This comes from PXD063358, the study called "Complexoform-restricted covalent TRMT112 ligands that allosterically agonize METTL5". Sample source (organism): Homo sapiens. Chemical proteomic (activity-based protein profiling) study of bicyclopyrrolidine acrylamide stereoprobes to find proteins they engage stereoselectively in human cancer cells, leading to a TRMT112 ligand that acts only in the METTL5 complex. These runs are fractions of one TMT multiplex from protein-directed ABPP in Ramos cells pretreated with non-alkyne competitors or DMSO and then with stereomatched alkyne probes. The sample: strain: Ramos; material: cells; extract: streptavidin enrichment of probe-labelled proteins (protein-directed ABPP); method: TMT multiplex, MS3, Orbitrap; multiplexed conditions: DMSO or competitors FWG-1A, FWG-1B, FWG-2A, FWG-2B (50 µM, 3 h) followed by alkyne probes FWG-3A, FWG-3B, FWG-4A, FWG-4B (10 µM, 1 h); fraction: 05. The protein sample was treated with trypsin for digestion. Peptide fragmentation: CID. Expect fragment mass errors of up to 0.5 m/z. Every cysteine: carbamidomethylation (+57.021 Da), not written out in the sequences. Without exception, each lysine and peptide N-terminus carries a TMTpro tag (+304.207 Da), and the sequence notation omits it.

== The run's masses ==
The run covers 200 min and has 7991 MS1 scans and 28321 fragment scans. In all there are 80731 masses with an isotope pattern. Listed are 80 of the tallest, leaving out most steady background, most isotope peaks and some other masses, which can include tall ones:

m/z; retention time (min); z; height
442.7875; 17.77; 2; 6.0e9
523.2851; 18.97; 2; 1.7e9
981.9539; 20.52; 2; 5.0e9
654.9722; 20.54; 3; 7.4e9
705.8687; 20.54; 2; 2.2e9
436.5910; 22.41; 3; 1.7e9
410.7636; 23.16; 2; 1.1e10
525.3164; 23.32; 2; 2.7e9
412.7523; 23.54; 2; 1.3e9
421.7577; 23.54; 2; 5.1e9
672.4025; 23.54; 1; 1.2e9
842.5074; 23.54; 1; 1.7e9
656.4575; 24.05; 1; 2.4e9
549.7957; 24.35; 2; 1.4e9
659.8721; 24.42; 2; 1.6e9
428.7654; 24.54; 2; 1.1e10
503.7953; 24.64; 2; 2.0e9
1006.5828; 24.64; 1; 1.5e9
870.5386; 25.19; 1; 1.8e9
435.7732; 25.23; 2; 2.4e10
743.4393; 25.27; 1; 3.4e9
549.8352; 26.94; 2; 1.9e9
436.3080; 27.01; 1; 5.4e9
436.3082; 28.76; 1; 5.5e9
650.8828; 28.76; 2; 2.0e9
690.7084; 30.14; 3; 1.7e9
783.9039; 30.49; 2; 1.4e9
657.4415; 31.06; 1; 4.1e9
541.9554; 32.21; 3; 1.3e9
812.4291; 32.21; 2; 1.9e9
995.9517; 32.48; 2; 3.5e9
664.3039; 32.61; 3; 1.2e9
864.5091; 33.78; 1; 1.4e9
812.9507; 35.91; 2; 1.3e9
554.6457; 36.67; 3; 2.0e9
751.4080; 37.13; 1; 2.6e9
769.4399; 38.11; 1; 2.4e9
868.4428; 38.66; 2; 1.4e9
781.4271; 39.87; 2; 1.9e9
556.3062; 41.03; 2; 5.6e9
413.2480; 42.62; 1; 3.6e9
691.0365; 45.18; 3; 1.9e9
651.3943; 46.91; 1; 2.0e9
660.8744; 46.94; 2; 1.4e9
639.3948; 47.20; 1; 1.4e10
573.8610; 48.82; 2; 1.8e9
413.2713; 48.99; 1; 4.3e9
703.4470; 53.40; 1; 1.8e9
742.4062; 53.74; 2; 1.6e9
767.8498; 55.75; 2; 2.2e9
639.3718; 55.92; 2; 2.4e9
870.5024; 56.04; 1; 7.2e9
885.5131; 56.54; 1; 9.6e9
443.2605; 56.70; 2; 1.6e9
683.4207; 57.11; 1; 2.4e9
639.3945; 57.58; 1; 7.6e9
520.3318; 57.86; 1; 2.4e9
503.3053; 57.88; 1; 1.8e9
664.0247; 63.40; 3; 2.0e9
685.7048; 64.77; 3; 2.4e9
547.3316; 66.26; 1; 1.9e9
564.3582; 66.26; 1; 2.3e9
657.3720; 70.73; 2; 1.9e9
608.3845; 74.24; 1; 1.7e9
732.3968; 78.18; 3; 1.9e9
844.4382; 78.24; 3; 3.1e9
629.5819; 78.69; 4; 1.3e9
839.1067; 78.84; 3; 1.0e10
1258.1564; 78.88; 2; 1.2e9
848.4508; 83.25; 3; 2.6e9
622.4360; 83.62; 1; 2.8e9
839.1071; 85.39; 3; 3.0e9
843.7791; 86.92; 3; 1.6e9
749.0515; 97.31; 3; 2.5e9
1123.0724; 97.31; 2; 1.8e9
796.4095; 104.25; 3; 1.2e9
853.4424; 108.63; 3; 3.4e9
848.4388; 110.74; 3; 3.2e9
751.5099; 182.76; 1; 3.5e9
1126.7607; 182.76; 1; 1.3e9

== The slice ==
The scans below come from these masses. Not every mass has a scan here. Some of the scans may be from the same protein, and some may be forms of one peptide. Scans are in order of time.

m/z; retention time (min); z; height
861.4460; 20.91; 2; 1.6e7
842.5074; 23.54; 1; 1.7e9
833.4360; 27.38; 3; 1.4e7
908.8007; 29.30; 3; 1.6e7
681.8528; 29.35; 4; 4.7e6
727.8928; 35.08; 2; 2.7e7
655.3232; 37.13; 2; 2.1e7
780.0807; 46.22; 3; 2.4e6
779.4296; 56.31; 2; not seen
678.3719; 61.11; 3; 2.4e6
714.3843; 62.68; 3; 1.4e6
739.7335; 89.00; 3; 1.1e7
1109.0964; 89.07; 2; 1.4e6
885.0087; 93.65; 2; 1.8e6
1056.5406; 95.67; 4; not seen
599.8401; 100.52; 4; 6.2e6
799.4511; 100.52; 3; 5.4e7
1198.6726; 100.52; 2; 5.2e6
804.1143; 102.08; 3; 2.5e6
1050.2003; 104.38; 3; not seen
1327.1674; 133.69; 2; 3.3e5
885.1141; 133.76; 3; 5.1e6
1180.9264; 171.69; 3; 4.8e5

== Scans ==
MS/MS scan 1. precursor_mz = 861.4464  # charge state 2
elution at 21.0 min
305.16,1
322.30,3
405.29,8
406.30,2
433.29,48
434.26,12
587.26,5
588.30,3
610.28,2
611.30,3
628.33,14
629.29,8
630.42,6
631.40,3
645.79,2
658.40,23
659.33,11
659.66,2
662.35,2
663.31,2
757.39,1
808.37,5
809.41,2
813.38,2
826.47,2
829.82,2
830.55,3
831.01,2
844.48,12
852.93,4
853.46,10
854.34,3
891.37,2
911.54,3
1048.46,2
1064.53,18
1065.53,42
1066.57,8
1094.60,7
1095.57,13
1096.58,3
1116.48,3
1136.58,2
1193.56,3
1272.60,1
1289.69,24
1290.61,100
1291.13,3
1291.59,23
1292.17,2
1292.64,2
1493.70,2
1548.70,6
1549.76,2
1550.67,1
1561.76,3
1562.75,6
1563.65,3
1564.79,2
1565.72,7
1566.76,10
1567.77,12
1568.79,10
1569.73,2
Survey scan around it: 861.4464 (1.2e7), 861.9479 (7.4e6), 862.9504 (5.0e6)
Marked peaks: 434.26 is y4, 628.33 is y6 +PP, 853.46 is y8 +PQ, 1064.53 is y11 +PGG, 1289.69 is y14 +PGA, 433.29 is b1 +Q, 587.26 is b3 +PG, 658.40 is b4 +A, 1094.60 is b9, 610.28 is y6-H2O, 611.30 is y6-NH3, 405.29 is a1, 659.33 is b4 iso1, 854.34 is y8 iso1
Putative peptide: QPGAPGGPQPPGSDR
Match confidence: very likely, 90%
Other contenders: nothing close
From: Sphingosine-1-phosphate phosphatase 1 (SGPP1, Q9BX95)

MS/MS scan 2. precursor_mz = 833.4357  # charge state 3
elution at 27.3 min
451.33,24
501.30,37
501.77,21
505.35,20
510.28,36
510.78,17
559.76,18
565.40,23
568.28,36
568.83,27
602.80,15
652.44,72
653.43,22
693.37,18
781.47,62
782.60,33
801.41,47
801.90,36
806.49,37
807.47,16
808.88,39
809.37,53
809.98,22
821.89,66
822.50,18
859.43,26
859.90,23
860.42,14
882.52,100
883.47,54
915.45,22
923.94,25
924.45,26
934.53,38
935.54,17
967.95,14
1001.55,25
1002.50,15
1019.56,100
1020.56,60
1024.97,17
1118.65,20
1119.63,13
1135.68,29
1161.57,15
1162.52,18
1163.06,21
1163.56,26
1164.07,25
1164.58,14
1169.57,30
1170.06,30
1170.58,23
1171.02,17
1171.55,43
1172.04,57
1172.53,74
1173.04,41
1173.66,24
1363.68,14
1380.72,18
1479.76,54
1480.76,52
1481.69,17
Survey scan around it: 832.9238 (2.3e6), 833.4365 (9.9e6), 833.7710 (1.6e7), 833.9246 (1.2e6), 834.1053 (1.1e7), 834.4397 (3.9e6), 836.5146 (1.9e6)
Marked peaks: 451.33 is y1 +K, 565.40 is y2 +N, 652.44 is y3 +S, 781.47 is y4 +E, 882.52 is y5 +T, 1019.56 is y6 +H, 510.28 is y6++, 1118.65 is y7 +V, 1363.68 is y10 +SSA, 505.35 is b2 +AE, 693.37 is b4 +ST, 806.49 is b5 +L, 934.53 is b6 +Q, 1135.68 is b8 +NS, 1380.72 is b11 +SSA, 1479.76 is b12 +V, 809.37 is b13++ +H, 859.43 is b14++ +T, 924.45 is b15++ +E, 967.95 is b16++ +S, 1024.97 is b17++ +N, 1001.55 is y6-H2O, 602.80 is b9-H2O++ or y14+++, 653.43 is y3 iso1, 782.60 is y4 iso1, 807.47 is b5 iso1, 883.47 is y5 iso1, 935.54 is b6 iso1, 1020.56 is y6 iso1, 1119.63 is y7 iso1, 1480.76 is b12 iso1
Putative peptide: AESTLQNSSSAVHTESNK
Match confidence: near certain, 99%
Other contenders: nothing close
From: WD repeat-containing protein 76 (WDR76, Q9H967)

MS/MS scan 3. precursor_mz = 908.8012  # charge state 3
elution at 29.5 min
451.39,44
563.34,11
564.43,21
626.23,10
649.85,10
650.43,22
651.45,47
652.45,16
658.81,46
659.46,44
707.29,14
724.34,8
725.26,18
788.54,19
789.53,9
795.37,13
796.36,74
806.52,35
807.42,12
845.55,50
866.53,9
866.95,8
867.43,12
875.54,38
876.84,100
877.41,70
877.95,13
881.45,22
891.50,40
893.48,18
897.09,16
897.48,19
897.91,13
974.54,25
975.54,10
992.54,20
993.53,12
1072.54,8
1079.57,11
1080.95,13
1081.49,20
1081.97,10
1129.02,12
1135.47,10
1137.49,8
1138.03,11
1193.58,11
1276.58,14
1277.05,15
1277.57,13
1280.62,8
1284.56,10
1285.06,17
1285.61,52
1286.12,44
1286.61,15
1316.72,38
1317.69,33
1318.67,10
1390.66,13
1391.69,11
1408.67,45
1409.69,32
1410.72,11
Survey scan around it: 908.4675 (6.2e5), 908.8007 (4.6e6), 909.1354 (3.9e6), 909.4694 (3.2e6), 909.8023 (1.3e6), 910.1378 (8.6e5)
Marked peaks: 451.39 is y1 +K, 564.43 is y2 +I, 651.45 is y3 +S, 788.54 is y4 +H, 875.54 is y5 +S, 1316.72 is y9, 658.81 is y9++, 867.43 is y13++, 563.34 is b2 +EE, 650.43 is b3 +S, 707.29 is b4 +G, 806.52 is b5 +V, 893.48 is b6 +S, 992.54 is b7 +V, 1079.57 is b8 +S, 1193.58 is b9 +N, 1280.62 is b10 +S, 1408.67 is b11 +Q, 1080.95 is b18++, 1138.03 is b19++ +I, 974.54 is b7-H2O, 1390.66 is b11-H2O, 652.45 is y3 iso1, 789.53 is y4 iso1, 807.42 is b5 iso1, 975.54 is b7-H2O iso1, 993.53 is b7 iso1, 1317.69 is y9 iso1, 1391.69 is b11-H2O iso1, 1409.69 is b11 iso1
Putative peptide: EESGVSVSNSQPTNESHSIK
Match confidence: near certain, 99%
Other contenders: nothing close
From: Equilibrative nucleoside transporter 1 (SLC29A1, Q99808)

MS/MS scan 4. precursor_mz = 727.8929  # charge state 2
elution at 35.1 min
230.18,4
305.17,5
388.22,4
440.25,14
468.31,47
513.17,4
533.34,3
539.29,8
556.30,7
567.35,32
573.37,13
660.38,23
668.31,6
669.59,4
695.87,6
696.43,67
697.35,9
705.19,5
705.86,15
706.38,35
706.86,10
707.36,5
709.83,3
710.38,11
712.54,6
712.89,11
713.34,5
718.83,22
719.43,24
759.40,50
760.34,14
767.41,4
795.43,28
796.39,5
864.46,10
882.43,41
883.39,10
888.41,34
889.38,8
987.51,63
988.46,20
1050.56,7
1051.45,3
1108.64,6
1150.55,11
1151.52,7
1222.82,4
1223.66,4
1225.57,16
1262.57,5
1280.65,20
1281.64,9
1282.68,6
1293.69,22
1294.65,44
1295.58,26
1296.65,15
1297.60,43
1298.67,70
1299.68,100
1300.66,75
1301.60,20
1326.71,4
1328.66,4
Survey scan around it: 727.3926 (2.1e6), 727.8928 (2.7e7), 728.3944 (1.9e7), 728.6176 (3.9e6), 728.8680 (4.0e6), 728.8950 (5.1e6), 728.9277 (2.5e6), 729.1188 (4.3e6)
Marked peaks: 573.37 is y5, 660.38 is y6 +S, 759.40 is y7 +V, 888.41 is y8 +E, 987.51 is y9 +V, 468.31 is b1 +Y, 567.35 is b2 +V, 696.43 is b3 +E, 795.43 is b4 +V, 882.43 is b5 +S, 1050.56 is b7 +PA, 1280.65 is b9 +TE, 388.22 is y3-NH3, 556.30 is y5-NH3, 864.46 is b5-H2O, 1262.57 is b9-H2O, 440.25 is a1, 539.29 is a2, 668.31 is a3, 767.41 is a4, 718.83 is prec-H2O++, 697.35 is b3 iso1, 760.34 is y7 iso1, 796.39 is b4 iso1, 883.39 is b5 iso1, 889.38 is y8 iso1, 988.46 is y9 iso1, 1051.45 is b7 iso1, 1281.64 is b9 iso1
Putative peptide: YVEVSPATER
Match confidence: near certain, 99%
Other contenders: nothing close
From: RNA-binding protein 12 (RBM12, Q9NTZ6)

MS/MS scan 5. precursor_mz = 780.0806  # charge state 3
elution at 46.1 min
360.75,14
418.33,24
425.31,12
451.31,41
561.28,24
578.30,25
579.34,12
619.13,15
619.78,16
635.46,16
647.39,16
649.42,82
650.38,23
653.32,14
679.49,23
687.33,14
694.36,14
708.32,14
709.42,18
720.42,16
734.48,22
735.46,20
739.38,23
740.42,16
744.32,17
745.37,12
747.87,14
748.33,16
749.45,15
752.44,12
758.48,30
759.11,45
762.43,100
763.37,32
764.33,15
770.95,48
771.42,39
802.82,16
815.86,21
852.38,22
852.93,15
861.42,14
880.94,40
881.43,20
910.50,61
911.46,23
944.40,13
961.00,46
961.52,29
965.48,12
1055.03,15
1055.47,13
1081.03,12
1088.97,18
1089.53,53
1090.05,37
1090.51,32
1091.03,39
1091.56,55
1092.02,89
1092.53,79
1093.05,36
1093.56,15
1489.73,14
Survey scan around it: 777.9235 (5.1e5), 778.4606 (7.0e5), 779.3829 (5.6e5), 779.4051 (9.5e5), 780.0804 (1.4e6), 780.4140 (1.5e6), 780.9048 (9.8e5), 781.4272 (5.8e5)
Marked peaks: 451.31 is y1 +K, 720.42 is y3 +LR, 360.75 is y3++, 425.31 is y4++ +E, 739.38 is y10++, 880.94 is y13++ +PGE, 961.00 is y14++ +C, 418.33 is b1 +I, 578.30 is b2 +C, 861.42 is b5 +PGE, 1489.73 is b11, 944.40 is b14++ +ELR, 647.39 is a3, 579.34 is b2 iso1
Putative peptide: ICPGENQAAEDELRK
Match confidence: very likely, 90%
Other contenders: nothing close
From: Mismatch repair endonuclease PMS2 (PMS2, P54278)

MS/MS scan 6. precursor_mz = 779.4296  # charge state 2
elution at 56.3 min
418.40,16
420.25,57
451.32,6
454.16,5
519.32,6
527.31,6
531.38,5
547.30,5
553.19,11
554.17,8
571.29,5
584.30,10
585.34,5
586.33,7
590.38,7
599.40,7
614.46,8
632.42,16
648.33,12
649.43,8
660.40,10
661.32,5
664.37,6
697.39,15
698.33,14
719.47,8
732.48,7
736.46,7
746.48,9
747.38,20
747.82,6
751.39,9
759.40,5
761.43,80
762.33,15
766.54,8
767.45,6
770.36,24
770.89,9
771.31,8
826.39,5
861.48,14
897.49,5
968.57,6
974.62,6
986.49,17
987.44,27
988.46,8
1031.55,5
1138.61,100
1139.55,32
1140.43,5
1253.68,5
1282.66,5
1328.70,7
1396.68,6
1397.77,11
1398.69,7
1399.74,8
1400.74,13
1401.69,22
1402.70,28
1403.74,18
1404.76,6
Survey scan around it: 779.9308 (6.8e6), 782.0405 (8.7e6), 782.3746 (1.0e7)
Marked peaks: 527.31 is y5, 584.30 is y6 +G, 697.39 is y7 +L, 826.39 is y8 +E, 897.49 is y9 +A, 968.57 is y10 +A, 1138.61 is y12 +GL, 420.25 is b1 +N[+0.9840], 590.38 is b3 +GL, 732.48 is b5 +AA, 861.48 is b6 +E, 974.62 is b7 +L, 1031.55 is b8 +G, 770.36 is prec-H2O++, 585.34 is y6 iso1, 1139.55 is y12 iso1
Putative peptide: N[+0.9840]GLAAELGPASPR
Match confidence: near certain, 99%
Other contenders: nothing close
From: Sphingosine-1-phosphate phosphatase 1 (SGPP1, Q9BX95)

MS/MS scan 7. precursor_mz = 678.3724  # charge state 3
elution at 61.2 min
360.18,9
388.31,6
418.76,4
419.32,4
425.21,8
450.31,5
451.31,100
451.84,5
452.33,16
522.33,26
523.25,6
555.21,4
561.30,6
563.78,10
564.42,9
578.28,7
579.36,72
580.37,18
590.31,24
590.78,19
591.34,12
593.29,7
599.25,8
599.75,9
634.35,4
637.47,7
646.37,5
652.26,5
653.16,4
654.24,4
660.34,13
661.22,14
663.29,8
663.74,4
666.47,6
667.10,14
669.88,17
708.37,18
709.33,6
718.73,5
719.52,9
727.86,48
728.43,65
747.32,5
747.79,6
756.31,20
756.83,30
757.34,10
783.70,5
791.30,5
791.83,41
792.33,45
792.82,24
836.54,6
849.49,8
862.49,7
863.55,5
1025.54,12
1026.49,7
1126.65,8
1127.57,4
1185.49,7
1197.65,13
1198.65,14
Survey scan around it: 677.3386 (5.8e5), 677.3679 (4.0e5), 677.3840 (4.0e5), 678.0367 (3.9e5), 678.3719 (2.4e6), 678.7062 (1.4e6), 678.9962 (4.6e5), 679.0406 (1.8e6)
Marked peaks: 451.31 is y1 +K, 522.33 is y2 +A, 579.36 is y3 +G, 708.37 is y4 +E, 836.54 is y5 +Q, 418.76 is y5++, 646.37 is b3 +IID, 862.49 is b5 +SE, 1025.54 is b6 +Y, 1126.65 is b7 +T, 563.78 is b7++, 1197.65 is b8 +A, 599.75 is b8++, 663.29 is b9++ +Q, 727.86 is b10++ +E, 756.83 is b11++ +G, 792.33 is b12++ +A, 590.31 is b8-H2O++, 747.32 is b11-H2O++, 523.25 is y2 iso1, 580.37 is y3 iso1, 709.33 is y4 iso1, 1026.49 is b6 iso1, 1127.57 is b7 iso1
Putative peptide: IIDSEYTAQEGAK
Match confidence: near certain, 99%
Other contenders: nothing close
From: Tyrosine-protein kinase Blk (BLK, P51451)

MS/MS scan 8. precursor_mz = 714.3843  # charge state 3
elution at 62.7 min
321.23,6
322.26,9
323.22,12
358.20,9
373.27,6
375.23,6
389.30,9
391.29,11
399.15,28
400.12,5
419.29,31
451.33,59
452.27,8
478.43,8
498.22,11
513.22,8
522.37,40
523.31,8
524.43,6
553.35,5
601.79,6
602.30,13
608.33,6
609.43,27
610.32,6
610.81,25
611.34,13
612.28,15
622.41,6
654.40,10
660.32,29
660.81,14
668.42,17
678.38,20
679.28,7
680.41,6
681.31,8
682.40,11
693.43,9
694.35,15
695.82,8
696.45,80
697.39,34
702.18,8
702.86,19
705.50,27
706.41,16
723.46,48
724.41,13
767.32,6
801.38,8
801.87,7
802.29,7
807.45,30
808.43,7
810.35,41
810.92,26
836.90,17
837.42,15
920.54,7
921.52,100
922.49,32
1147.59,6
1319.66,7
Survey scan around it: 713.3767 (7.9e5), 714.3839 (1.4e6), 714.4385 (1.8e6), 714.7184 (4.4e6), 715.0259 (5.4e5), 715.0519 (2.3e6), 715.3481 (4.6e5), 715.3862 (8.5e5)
Marked peaks: 451.33 is y1 +K, 522.37 is y2 +A, 609.43 is y3 +S, 723.46 is y4 +N, 498.22 is y7++ +GDV, 610.81 is y9++ +PE, 694.35 is b3 +EM[+15.9949]I, 807.45 is b4 +L, 921.52 is b5 +N, 1147.59 is b7 +PE, 1319.66 is b9 +GD, 660.32 is b9++, 810.35 is b12++ +VNS, 705.50 is y4-H2O, 920.54 is y6-NH3, 601.79 is y9-H2O++, 801.38 is b12-H2O++, 836.90 is b13-H2O++, 452.27 is y1 iso1, 523.31 is y2 iso1, 610.32 is y3 iso1, 808.43 is b4 iso1, 922.49 is b5 iso1
Putative peptide: EM[+15.9949]ILNPEGDVNSAK
Match confidence: near certain, 99%
Other contenders: nothing close
From: RNA-binding protein 12 (RBM12, Q9NTZ6)

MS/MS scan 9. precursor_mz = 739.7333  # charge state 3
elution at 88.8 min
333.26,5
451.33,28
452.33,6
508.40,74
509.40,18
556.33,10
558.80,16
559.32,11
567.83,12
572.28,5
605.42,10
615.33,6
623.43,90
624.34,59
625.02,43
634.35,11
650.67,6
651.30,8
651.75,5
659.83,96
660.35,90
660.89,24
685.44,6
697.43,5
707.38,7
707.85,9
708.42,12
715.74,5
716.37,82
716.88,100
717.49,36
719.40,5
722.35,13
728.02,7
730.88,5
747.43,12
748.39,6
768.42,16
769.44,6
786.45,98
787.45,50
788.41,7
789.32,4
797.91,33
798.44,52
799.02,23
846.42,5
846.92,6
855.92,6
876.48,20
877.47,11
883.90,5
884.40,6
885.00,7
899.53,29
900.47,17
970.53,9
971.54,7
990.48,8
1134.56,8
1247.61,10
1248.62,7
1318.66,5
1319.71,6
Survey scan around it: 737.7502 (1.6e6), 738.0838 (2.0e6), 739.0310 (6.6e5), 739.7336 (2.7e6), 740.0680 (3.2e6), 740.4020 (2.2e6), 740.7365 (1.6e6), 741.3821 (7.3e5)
Marked peaks: 451.33 is y1 +K, 508.40 is y2 +G, 623.43 is y3 +D, 786.45 is y4 +Y, 899.53 is y5 +L, 970.53 is y6 +A, 634.35 is b3 +EAE, 747.43 is b4 +L, 876.48 is b5 +E, 990.48 is b6 +N, 1134.56 is b8 +SG, 567.83 is b8++, 1247.61 is b9 +L, 1318.66 is b10 +A, 659.83 is b10++, 716.88 is b11++ +L, 797.91 is b12++ +Y, 768.42 is y4-H2O, 558.80 is b8-H2O++, 615.33 is b9-H2O++, 707.38 is b11-H2O++, 846.42 is b13-H2O++, 719.40 is a4, 605.42 is y3-H2O or y9-H2O++, 452.33 is y1 iso1, 509.40 is y2 iso1, 748.39 is b4 iso1, 787.45 is y4 iso1, 877.47 is b5 iso1, 900.47 is y5 iso1, 971.54 is y6 iso1, 1248.62 is b9 iso1
Putative peptide: EAELENSGLALYDGK
Match confidence: near certain, 99%
Other contenders: nothing close
From: Zinc finger CCHC domain-containing protein 8 (ZCCHC8, Q6NZY4)

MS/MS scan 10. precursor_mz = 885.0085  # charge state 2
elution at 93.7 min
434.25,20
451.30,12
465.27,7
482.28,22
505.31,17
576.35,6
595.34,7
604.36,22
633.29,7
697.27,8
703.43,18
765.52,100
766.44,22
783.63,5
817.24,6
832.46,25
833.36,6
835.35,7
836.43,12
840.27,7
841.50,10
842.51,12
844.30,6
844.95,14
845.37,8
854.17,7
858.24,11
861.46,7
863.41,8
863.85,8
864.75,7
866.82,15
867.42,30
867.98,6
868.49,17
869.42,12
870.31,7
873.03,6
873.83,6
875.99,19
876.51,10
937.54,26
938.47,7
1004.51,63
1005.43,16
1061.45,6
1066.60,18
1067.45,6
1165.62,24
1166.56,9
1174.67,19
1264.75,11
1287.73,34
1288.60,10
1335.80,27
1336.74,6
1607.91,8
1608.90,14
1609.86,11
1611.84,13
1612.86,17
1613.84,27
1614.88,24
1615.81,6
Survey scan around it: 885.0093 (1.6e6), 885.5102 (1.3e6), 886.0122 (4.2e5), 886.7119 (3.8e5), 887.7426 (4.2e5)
Marked peaks: 482.28 is y4, 595.34 is y5 +L, 765.52 is y7 +GI, 937.54 is y9 +GD, 1066.60 is y10 +E, 1165.62 is y11 +V, 1264.75 is y12 +V, 1335.80 is y13 +A, 434.25 is b1 +E, 505.31 is b2 +A, 604.36 is b3 +V, 703.43 is b4 +V, 832.46 is b5 +E, 1004.51 is b7 +GD, 1061.45 is b8 +G, 1174.67 is b9 +I, 1287.73 is b10 +L, 465.27 is y4-NH3, 863.41 is y8-NH3, 576.35 is a3, 861.46 is a6, 875.99 is prec-H2O++, 766.44 is y7 iso1, 833.36 is b5 iso1, 938.47 is y9 iso1, 1005.43 is b7 iso1, 1067.45 is y10 iso1, 1166.56 is y11 iso1, 1288.60 is b10 iso1, 1336.74 is y13 iso1
Putative peptide: EAVVEGDGILPPLR
Match confidence: near certain, 99%
Other contenders: nothing close
From: Zinc finger CCCH-type with G patch domain-containing protein (ZGPAT, Q8N5A5)

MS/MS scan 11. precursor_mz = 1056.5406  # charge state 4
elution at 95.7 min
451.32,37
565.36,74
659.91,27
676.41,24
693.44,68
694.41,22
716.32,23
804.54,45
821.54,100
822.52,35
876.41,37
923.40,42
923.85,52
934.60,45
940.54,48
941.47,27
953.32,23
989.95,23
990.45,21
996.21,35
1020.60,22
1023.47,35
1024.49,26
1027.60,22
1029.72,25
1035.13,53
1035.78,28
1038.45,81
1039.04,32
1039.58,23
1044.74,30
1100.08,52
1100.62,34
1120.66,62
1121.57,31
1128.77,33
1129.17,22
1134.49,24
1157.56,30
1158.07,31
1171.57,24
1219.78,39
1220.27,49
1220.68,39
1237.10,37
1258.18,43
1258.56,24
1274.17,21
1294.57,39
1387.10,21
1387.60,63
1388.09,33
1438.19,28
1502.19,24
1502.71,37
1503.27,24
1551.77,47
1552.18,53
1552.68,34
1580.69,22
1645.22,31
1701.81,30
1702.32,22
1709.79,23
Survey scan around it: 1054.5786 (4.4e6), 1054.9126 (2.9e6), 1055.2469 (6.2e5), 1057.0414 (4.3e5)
Marked peaks: 451.32 is y1 +K, 565.36 is y2 +N, 693.44 is y3 +Q, 821.54 is y4 +Q, 934.60 is y5 +I, 1120.66 is y7 +GE, 1219.78 is y8 +V, 876.41 is b5, 990.45 is b6 +N, 1134.49 is b8 +SG, 659.91 is b10++ +LA, 1709.79 is b13 +LYD, 1100.08 is b15++ +GK, 1158.07 is b16++ +D, 1237.10 is b18++ +GT, 1294.57 is b19++ +D, 1438.19 is b22++ +GET, 1502.71 is b23++ +E, 1552.18 is b24++ +V, 1580.69 is b25++ +G, 1645.22 is b26++ +E, 1701.81 is b27++ +I, 676.41 is y3-NH3, 1387.10 is b21++ or y20-H2O++, 694.41 is y3 iso1, 822.52 is y4 iso1, 1121.57 is y7 iso1
Putative peptide: EAELENSGLALYDGKDGTDGETEVGEIQQNK selected as M+1
Match confidence: near certain, 98%
Other contenders: nothing close
From: Zinc finger CCHC domain-containing protein 8 (ZCCHC8, Q6NZY4)

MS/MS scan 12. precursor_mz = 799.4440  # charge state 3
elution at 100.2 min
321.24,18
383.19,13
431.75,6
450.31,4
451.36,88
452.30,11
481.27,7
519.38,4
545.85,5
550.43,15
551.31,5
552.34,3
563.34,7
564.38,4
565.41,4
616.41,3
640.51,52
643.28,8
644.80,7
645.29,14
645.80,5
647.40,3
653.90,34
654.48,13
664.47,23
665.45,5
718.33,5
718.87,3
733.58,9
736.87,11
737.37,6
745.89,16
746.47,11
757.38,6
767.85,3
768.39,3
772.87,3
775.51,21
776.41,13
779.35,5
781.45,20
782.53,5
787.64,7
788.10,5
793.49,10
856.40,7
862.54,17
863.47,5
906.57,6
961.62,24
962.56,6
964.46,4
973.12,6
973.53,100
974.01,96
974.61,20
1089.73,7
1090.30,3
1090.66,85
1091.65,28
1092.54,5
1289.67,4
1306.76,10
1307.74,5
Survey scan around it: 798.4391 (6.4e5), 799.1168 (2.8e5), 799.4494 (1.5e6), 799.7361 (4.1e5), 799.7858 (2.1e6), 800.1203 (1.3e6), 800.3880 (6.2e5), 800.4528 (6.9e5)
Marked peaks: 451.36 is y1 +K, 550.43 is y2 +V, 664.47 is y3 +N, 793.49 is y4 +E, 906.57 is y5 +I, 1306.76 is y9, 653.90 is y9++, 718.33 is y10++ +E, 519.38 is b2 +TI, 733.58 is b4 +TL, 862.54 is b5 +E, 961.62 is b6 +V, 1090.66 is b7 +E, 745.89 is b11++, 973.53 is b15++, 647.40 is y3-NH3, 775.51 is y4-H2O, 736.87 is b11-H2O++, 452.30 is y1 iso1, 551.31 is y2 iso1, 665.45 is y3 iso1, 776.41 is y4-H2O iso1, 863.47 is b5 iso1, 962.56 is b6 iso1, 1091.65 is b7 iso1, 1307.74 is y9 iso1
Putative peptide: TITLEVEPSDTIENVK
Match confidence: very likely, 90%
Other contenders: nothing close
From: Ubiquitin-ribosomal protein eS31 fusion protein (RPS27A, P62979) (or a close relative)

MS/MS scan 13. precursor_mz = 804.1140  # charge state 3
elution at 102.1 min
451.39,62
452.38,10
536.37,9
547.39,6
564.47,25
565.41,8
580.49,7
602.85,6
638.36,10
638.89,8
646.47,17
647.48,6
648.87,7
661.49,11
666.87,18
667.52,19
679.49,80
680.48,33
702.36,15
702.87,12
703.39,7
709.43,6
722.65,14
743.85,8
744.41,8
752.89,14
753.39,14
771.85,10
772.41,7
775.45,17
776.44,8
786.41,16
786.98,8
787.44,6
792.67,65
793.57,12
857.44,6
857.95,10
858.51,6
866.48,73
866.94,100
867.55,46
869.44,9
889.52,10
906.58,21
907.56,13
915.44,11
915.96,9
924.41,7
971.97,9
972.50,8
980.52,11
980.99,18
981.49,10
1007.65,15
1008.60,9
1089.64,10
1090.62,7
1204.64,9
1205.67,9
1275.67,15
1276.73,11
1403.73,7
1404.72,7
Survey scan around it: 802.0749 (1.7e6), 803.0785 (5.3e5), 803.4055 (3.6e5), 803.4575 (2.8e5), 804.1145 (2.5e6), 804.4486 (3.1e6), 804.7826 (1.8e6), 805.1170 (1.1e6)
Marked peaks: 451.39 is y1 +K, 564.47 is y2 +L, 679.49 is y3 +D, 792.67 is y4 +I, 906.58 is y5 +N, 1007.65 is y6 +T, 547.39 is b2 +EL, 646.47 is b3 +V, 775.45 is b4 +E, 889.52 is b5 +N, 1089.64 is b7 +SL, 1204.64 is b8 +D, 602.85 is b8++, 1275.67 is b9 +A, 638.36 is b9++, 666.87 is b10++ +G, 1403.73 is b11 +A, 702.36 is b11++, 866.94 is b14++ +TNI, 980.52 is b16++ +DL, 743.85 is b12-H2O++, 857.44 is b14-H2O++, 661.49 is y10++ or y3-H2O, 452.38 is y1 iso1, 565.41 is y2 iso1, 647.48 is b3 iso1, 680.48 is y3 iso1, 776.44 is b4 iso1, 793.57 is y4 iso1, 907.56 is y5 iso1, 1008.60 is y6 iso1, 1090.62 is b7 iso1, 1276.73 is b9 iso1, 1404.72 is b11 iso1
Putative peptide: ELVENSLDAGATNIDLK
Match confidence: near certain, 99%
Other contenders: nothing close
From: Mismatch repair endonuclease PMS2 (PMS2, P54278) (or a close relative)

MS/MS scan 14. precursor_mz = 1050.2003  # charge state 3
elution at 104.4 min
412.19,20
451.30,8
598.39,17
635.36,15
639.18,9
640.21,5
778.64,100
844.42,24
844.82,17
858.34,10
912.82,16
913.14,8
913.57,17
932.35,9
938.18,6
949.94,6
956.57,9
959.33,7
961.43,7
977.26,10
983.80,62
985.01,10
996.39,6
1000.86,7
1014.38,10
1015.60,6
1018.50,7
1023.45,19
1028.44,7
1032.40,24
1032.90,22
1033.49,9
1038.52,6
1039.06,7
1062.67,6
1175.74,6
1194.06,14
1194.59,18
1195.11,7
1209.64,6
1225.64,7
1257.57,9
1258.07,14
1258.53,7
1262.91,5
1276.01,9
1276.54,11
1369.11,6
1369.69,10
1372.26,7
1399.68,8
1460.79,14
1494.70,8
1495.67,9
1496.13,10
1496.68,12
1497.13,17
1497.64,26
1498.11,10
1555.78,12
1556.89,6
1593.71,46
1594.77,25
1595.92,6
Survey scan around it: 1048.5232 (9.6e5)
Marked peaks: 451.30 is y1 +K, 598.39 is y2 +F, 1555.78 is y10, 778.64 is y10++, 1258.07 is y19++, 1372.26 is y21++ +TQ, 635.36 is b3 +TTQ, 932.35 is b6 +PSI, 1175.74 is b8 +NE, 1593.71 is b12, 983.80 is b15++ +PFE, 1276.54 is b20++, 1028.44 is b7-H2O, 1460.79 is b11-H2O, 1018.50 is a7, 1556.89 is y10 iso1, 1594.77 is b12 iso1
Putative peptide: TTQPSINESESDPFEVVRDDFK
Match confidence: very likely, 90%
Other contenders: nothing close
From: Nucleolar protein 8 (NOL8, Q76FK4)

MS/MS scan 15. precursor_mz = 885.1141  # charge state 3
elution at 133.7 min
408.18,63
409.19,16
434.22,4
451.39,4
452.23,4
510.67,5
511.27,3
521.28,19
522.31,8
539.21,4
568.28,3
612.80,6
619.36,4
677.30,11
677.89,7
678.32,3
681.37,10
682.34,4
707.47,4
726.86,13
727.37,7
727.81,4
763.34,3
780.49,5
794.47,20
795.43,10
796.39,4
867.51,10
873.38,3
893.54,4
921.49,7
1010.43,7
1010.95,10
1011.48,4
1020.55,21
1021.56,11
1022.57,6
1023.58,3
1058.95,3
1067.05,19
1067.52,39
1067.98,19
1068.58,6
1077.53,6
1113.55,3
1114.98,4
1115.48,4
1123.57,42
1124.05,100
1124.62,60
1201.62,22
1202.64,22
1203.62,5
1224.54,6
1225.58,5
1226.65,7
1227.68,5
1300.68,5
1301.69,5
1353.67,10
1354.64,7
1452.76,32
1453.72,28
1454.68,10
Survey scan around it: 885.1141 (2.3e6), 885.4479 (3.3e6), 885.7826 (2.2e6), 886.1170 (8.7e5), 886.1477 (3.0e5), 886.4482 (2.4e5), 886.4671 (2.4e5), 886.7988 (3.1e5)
Marked peaks: 408.18 is y3 +PEY, 521.28 is y4 +L, 1201.62 is y10, 1300.68 is y11 +V, 434.22 is b1 +E, 619.36 is b3 +GQ, 763.34 is b5 +GS, 921.49 is b7 +SA, 1020.55 is b8 +V, 1077.53 is b9 +G, 1224.54 is b10 +F, 1353.67 is b11 +E, 677.30 is b11++, 1452.76 is b12 +V, 726.86 is b12++, 1010.95 is b17++, 1067.52 is b18++ +I, 1124.05 is b19++ +L, 409.19 is y3 iso1, 522.31 is y4 iso1, 1021.56 is b8 iso1, 1225.58 is b10 iso1, 1301.69 is y11 iso1, 1354.64 is b11 iso1, 1453.72 is b12 iso1
Putative peptide: EGQGSSAVGFEVPQQDVILPEY
Match confidence: near certain, 99%
Other contenders: nothing close
From: Calcium/calmodulin-dependent protein kinase type IV (CAMK4, Q16566)

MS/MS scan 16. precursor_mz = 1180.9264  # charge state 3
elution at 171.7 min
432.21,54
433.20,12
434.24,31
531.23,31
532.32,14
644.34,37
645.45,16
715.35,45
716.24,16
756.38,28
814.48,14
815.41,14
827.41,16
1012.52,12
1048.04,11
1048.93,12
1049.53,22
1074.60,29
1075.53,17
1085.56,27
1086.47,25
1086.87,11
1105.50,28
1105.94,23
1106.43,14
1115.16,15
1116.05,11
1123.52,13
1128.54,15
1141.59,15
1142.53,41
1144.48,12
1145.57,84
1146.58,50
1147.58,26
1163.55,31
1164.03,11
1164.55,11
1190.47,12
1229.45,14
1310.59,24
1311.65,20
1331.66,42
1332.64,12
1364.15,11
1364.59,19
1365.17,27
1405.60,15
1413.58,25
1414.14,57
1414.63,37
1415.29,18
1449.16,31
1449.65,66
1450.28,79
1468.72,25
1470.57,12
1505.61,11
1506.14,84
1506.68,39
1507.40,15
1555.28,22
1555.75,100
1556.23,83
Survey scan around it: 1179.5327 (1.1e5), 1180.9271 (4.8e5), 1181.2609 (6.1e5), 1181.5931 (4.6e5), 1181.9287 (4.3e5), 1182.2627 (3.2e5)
Marked peaks: 432.21 is y3 +EQR, 531.23 is y4 +V, 644.34 is y5 +L, 715.35 is y6 +A, 814.48 is y7 +V, 1074.60 is y9 +EM, 1145.57 is y10 +A, 1331.66 is y12 +SV, 434.24 is b1 +E, 756.38 is b5, 827.41 is b6 +A, 1085.56 is b8 +EE, 1142.53 is b9 +G, 1310.59 is b11 +PA, 1468.72 is b13 +SA, 1048.93 is b19++, 1105.50 is b20++ +L, 1364.59 is b25++, 1414.14 is b26++ +V, 1449.65 is b27++ +A, 1506.14 is b28++ +L, 1555.75 is b29++ +V, 1128.54 is y10-NH3, 433.20 is y3 iso1, 532.32 is y4 iso1, 645.45 is y5 iso1, 716.24 is y6 iso1, 1075.53 is y9 iso1, 1146.58 is y10 iso1, 1311.65 is b11 iso1, 1332.64 is y12 iso1
Putative peptide: EGPPAAEEGPASAGEDVDLLSVAEMVALVEQR
Match confidence: very likely, 90%
Other contenders: nothing close
From: F-box only protein 46 (FBXO46, Q6PJ61)

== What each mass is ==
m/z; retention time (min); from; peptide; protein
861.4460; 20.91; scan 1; QPGAPGGPQPPGSDR; SGPP1
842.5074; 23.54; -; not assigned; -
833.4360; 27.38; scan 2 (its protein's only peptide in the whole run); AESTLQNSSSAVHTESNK; WDR76 (rests on one peptide)
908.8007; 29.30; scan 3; EESGVSVSNSQPTNESHSIK; SLC29A1
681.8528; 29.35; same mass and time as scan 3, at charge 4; EESGVSVSNSQPTNESHSIK; SLC29A1
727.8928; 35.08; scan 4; YVEVSPATER; RBM12
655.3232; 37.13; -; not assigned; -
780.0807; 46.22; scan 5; ICPGENQAAEDELRK; PMS2
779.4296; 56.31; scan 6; N[+0.9840]GLAAELGPASPR; SGPP1
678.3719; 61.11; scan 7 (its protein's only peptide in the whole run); IIDSEYTAQEGAK; BLK (rests on one peptide)
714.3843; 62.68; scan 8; EM[+15.9949]ILNPEGDVNSAK; RBM12
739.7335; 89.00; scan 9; EAELENSGLALYDGK; ZCCHC8
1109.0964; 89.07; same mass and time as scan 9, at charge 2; EAELENSGLALYDGK; ZCCHC8
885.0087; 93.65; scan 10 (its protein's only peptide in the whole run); EAVVEGDGILPPLR; ZGPAT (rests on one peptide)
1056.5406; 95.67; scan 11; EAELENSGLALYDGKDGTDGETEVGEIQQNK selected as M+1; ZCCHC8
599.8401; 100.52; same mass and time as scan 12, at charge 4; TITLEVEPSDTIENVK; RPS27A (or a close relative)
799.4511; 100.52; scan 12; TITLEVEPSDTIENVK; RPS27A (or a close relative)
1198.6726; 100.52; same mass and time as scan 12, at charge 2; TITLEVEPSDTIENVK; RPS27A (or a close relative)
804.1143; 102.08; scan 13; ELVENSLDAGATNIDLK; PMS2 (or a close relative)
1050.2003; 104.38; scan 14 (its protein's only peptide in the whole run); TTQPSINESESDPFEVVRDDFK; NOL8 (rests on one peptide)
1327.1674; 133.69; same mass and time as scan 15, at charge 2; EGQGSSAVGFEVPQQDVILPEY; CAMK4
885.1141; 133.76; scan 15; EGQGSSAVGFEVPQQDVILPEY; CAMK4
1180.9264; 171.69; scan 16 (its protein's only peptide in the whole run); EGPPAAEEGPASAGEDVDLLSVAEMVALVEQR; FBXO46 (rests on one peptide)

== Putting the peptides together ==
- Scans 1 and 6: 2 peptides of Sphingosine-1-phosphate phosphatase 1 (SGPP1, Q9BX95). These scans cover residues 59-73 and 91-103 of its 441 residues.
- Scans 4 and 8: 2 peptides of RNA-binding protein 12 (RBM12, Q9NTZ6). These scans cover residues 371-380 and 530-543 of its 932 residues.
- Scans 5 and 13: 2 peptides of Mismatch repair endonuclease PMS2 (PMS2, P54278). These scans cover residues 41-57 and 652-666 of its 862 residues. 1 of the peptides could also come from a close relative.
- Scans 9 and 11: 2 peptides of Zinc finger CCHC domain-containing protein 8 (ZCCHC8, Q6NZY4). These scans cover residues 325-355 of its 707 residues.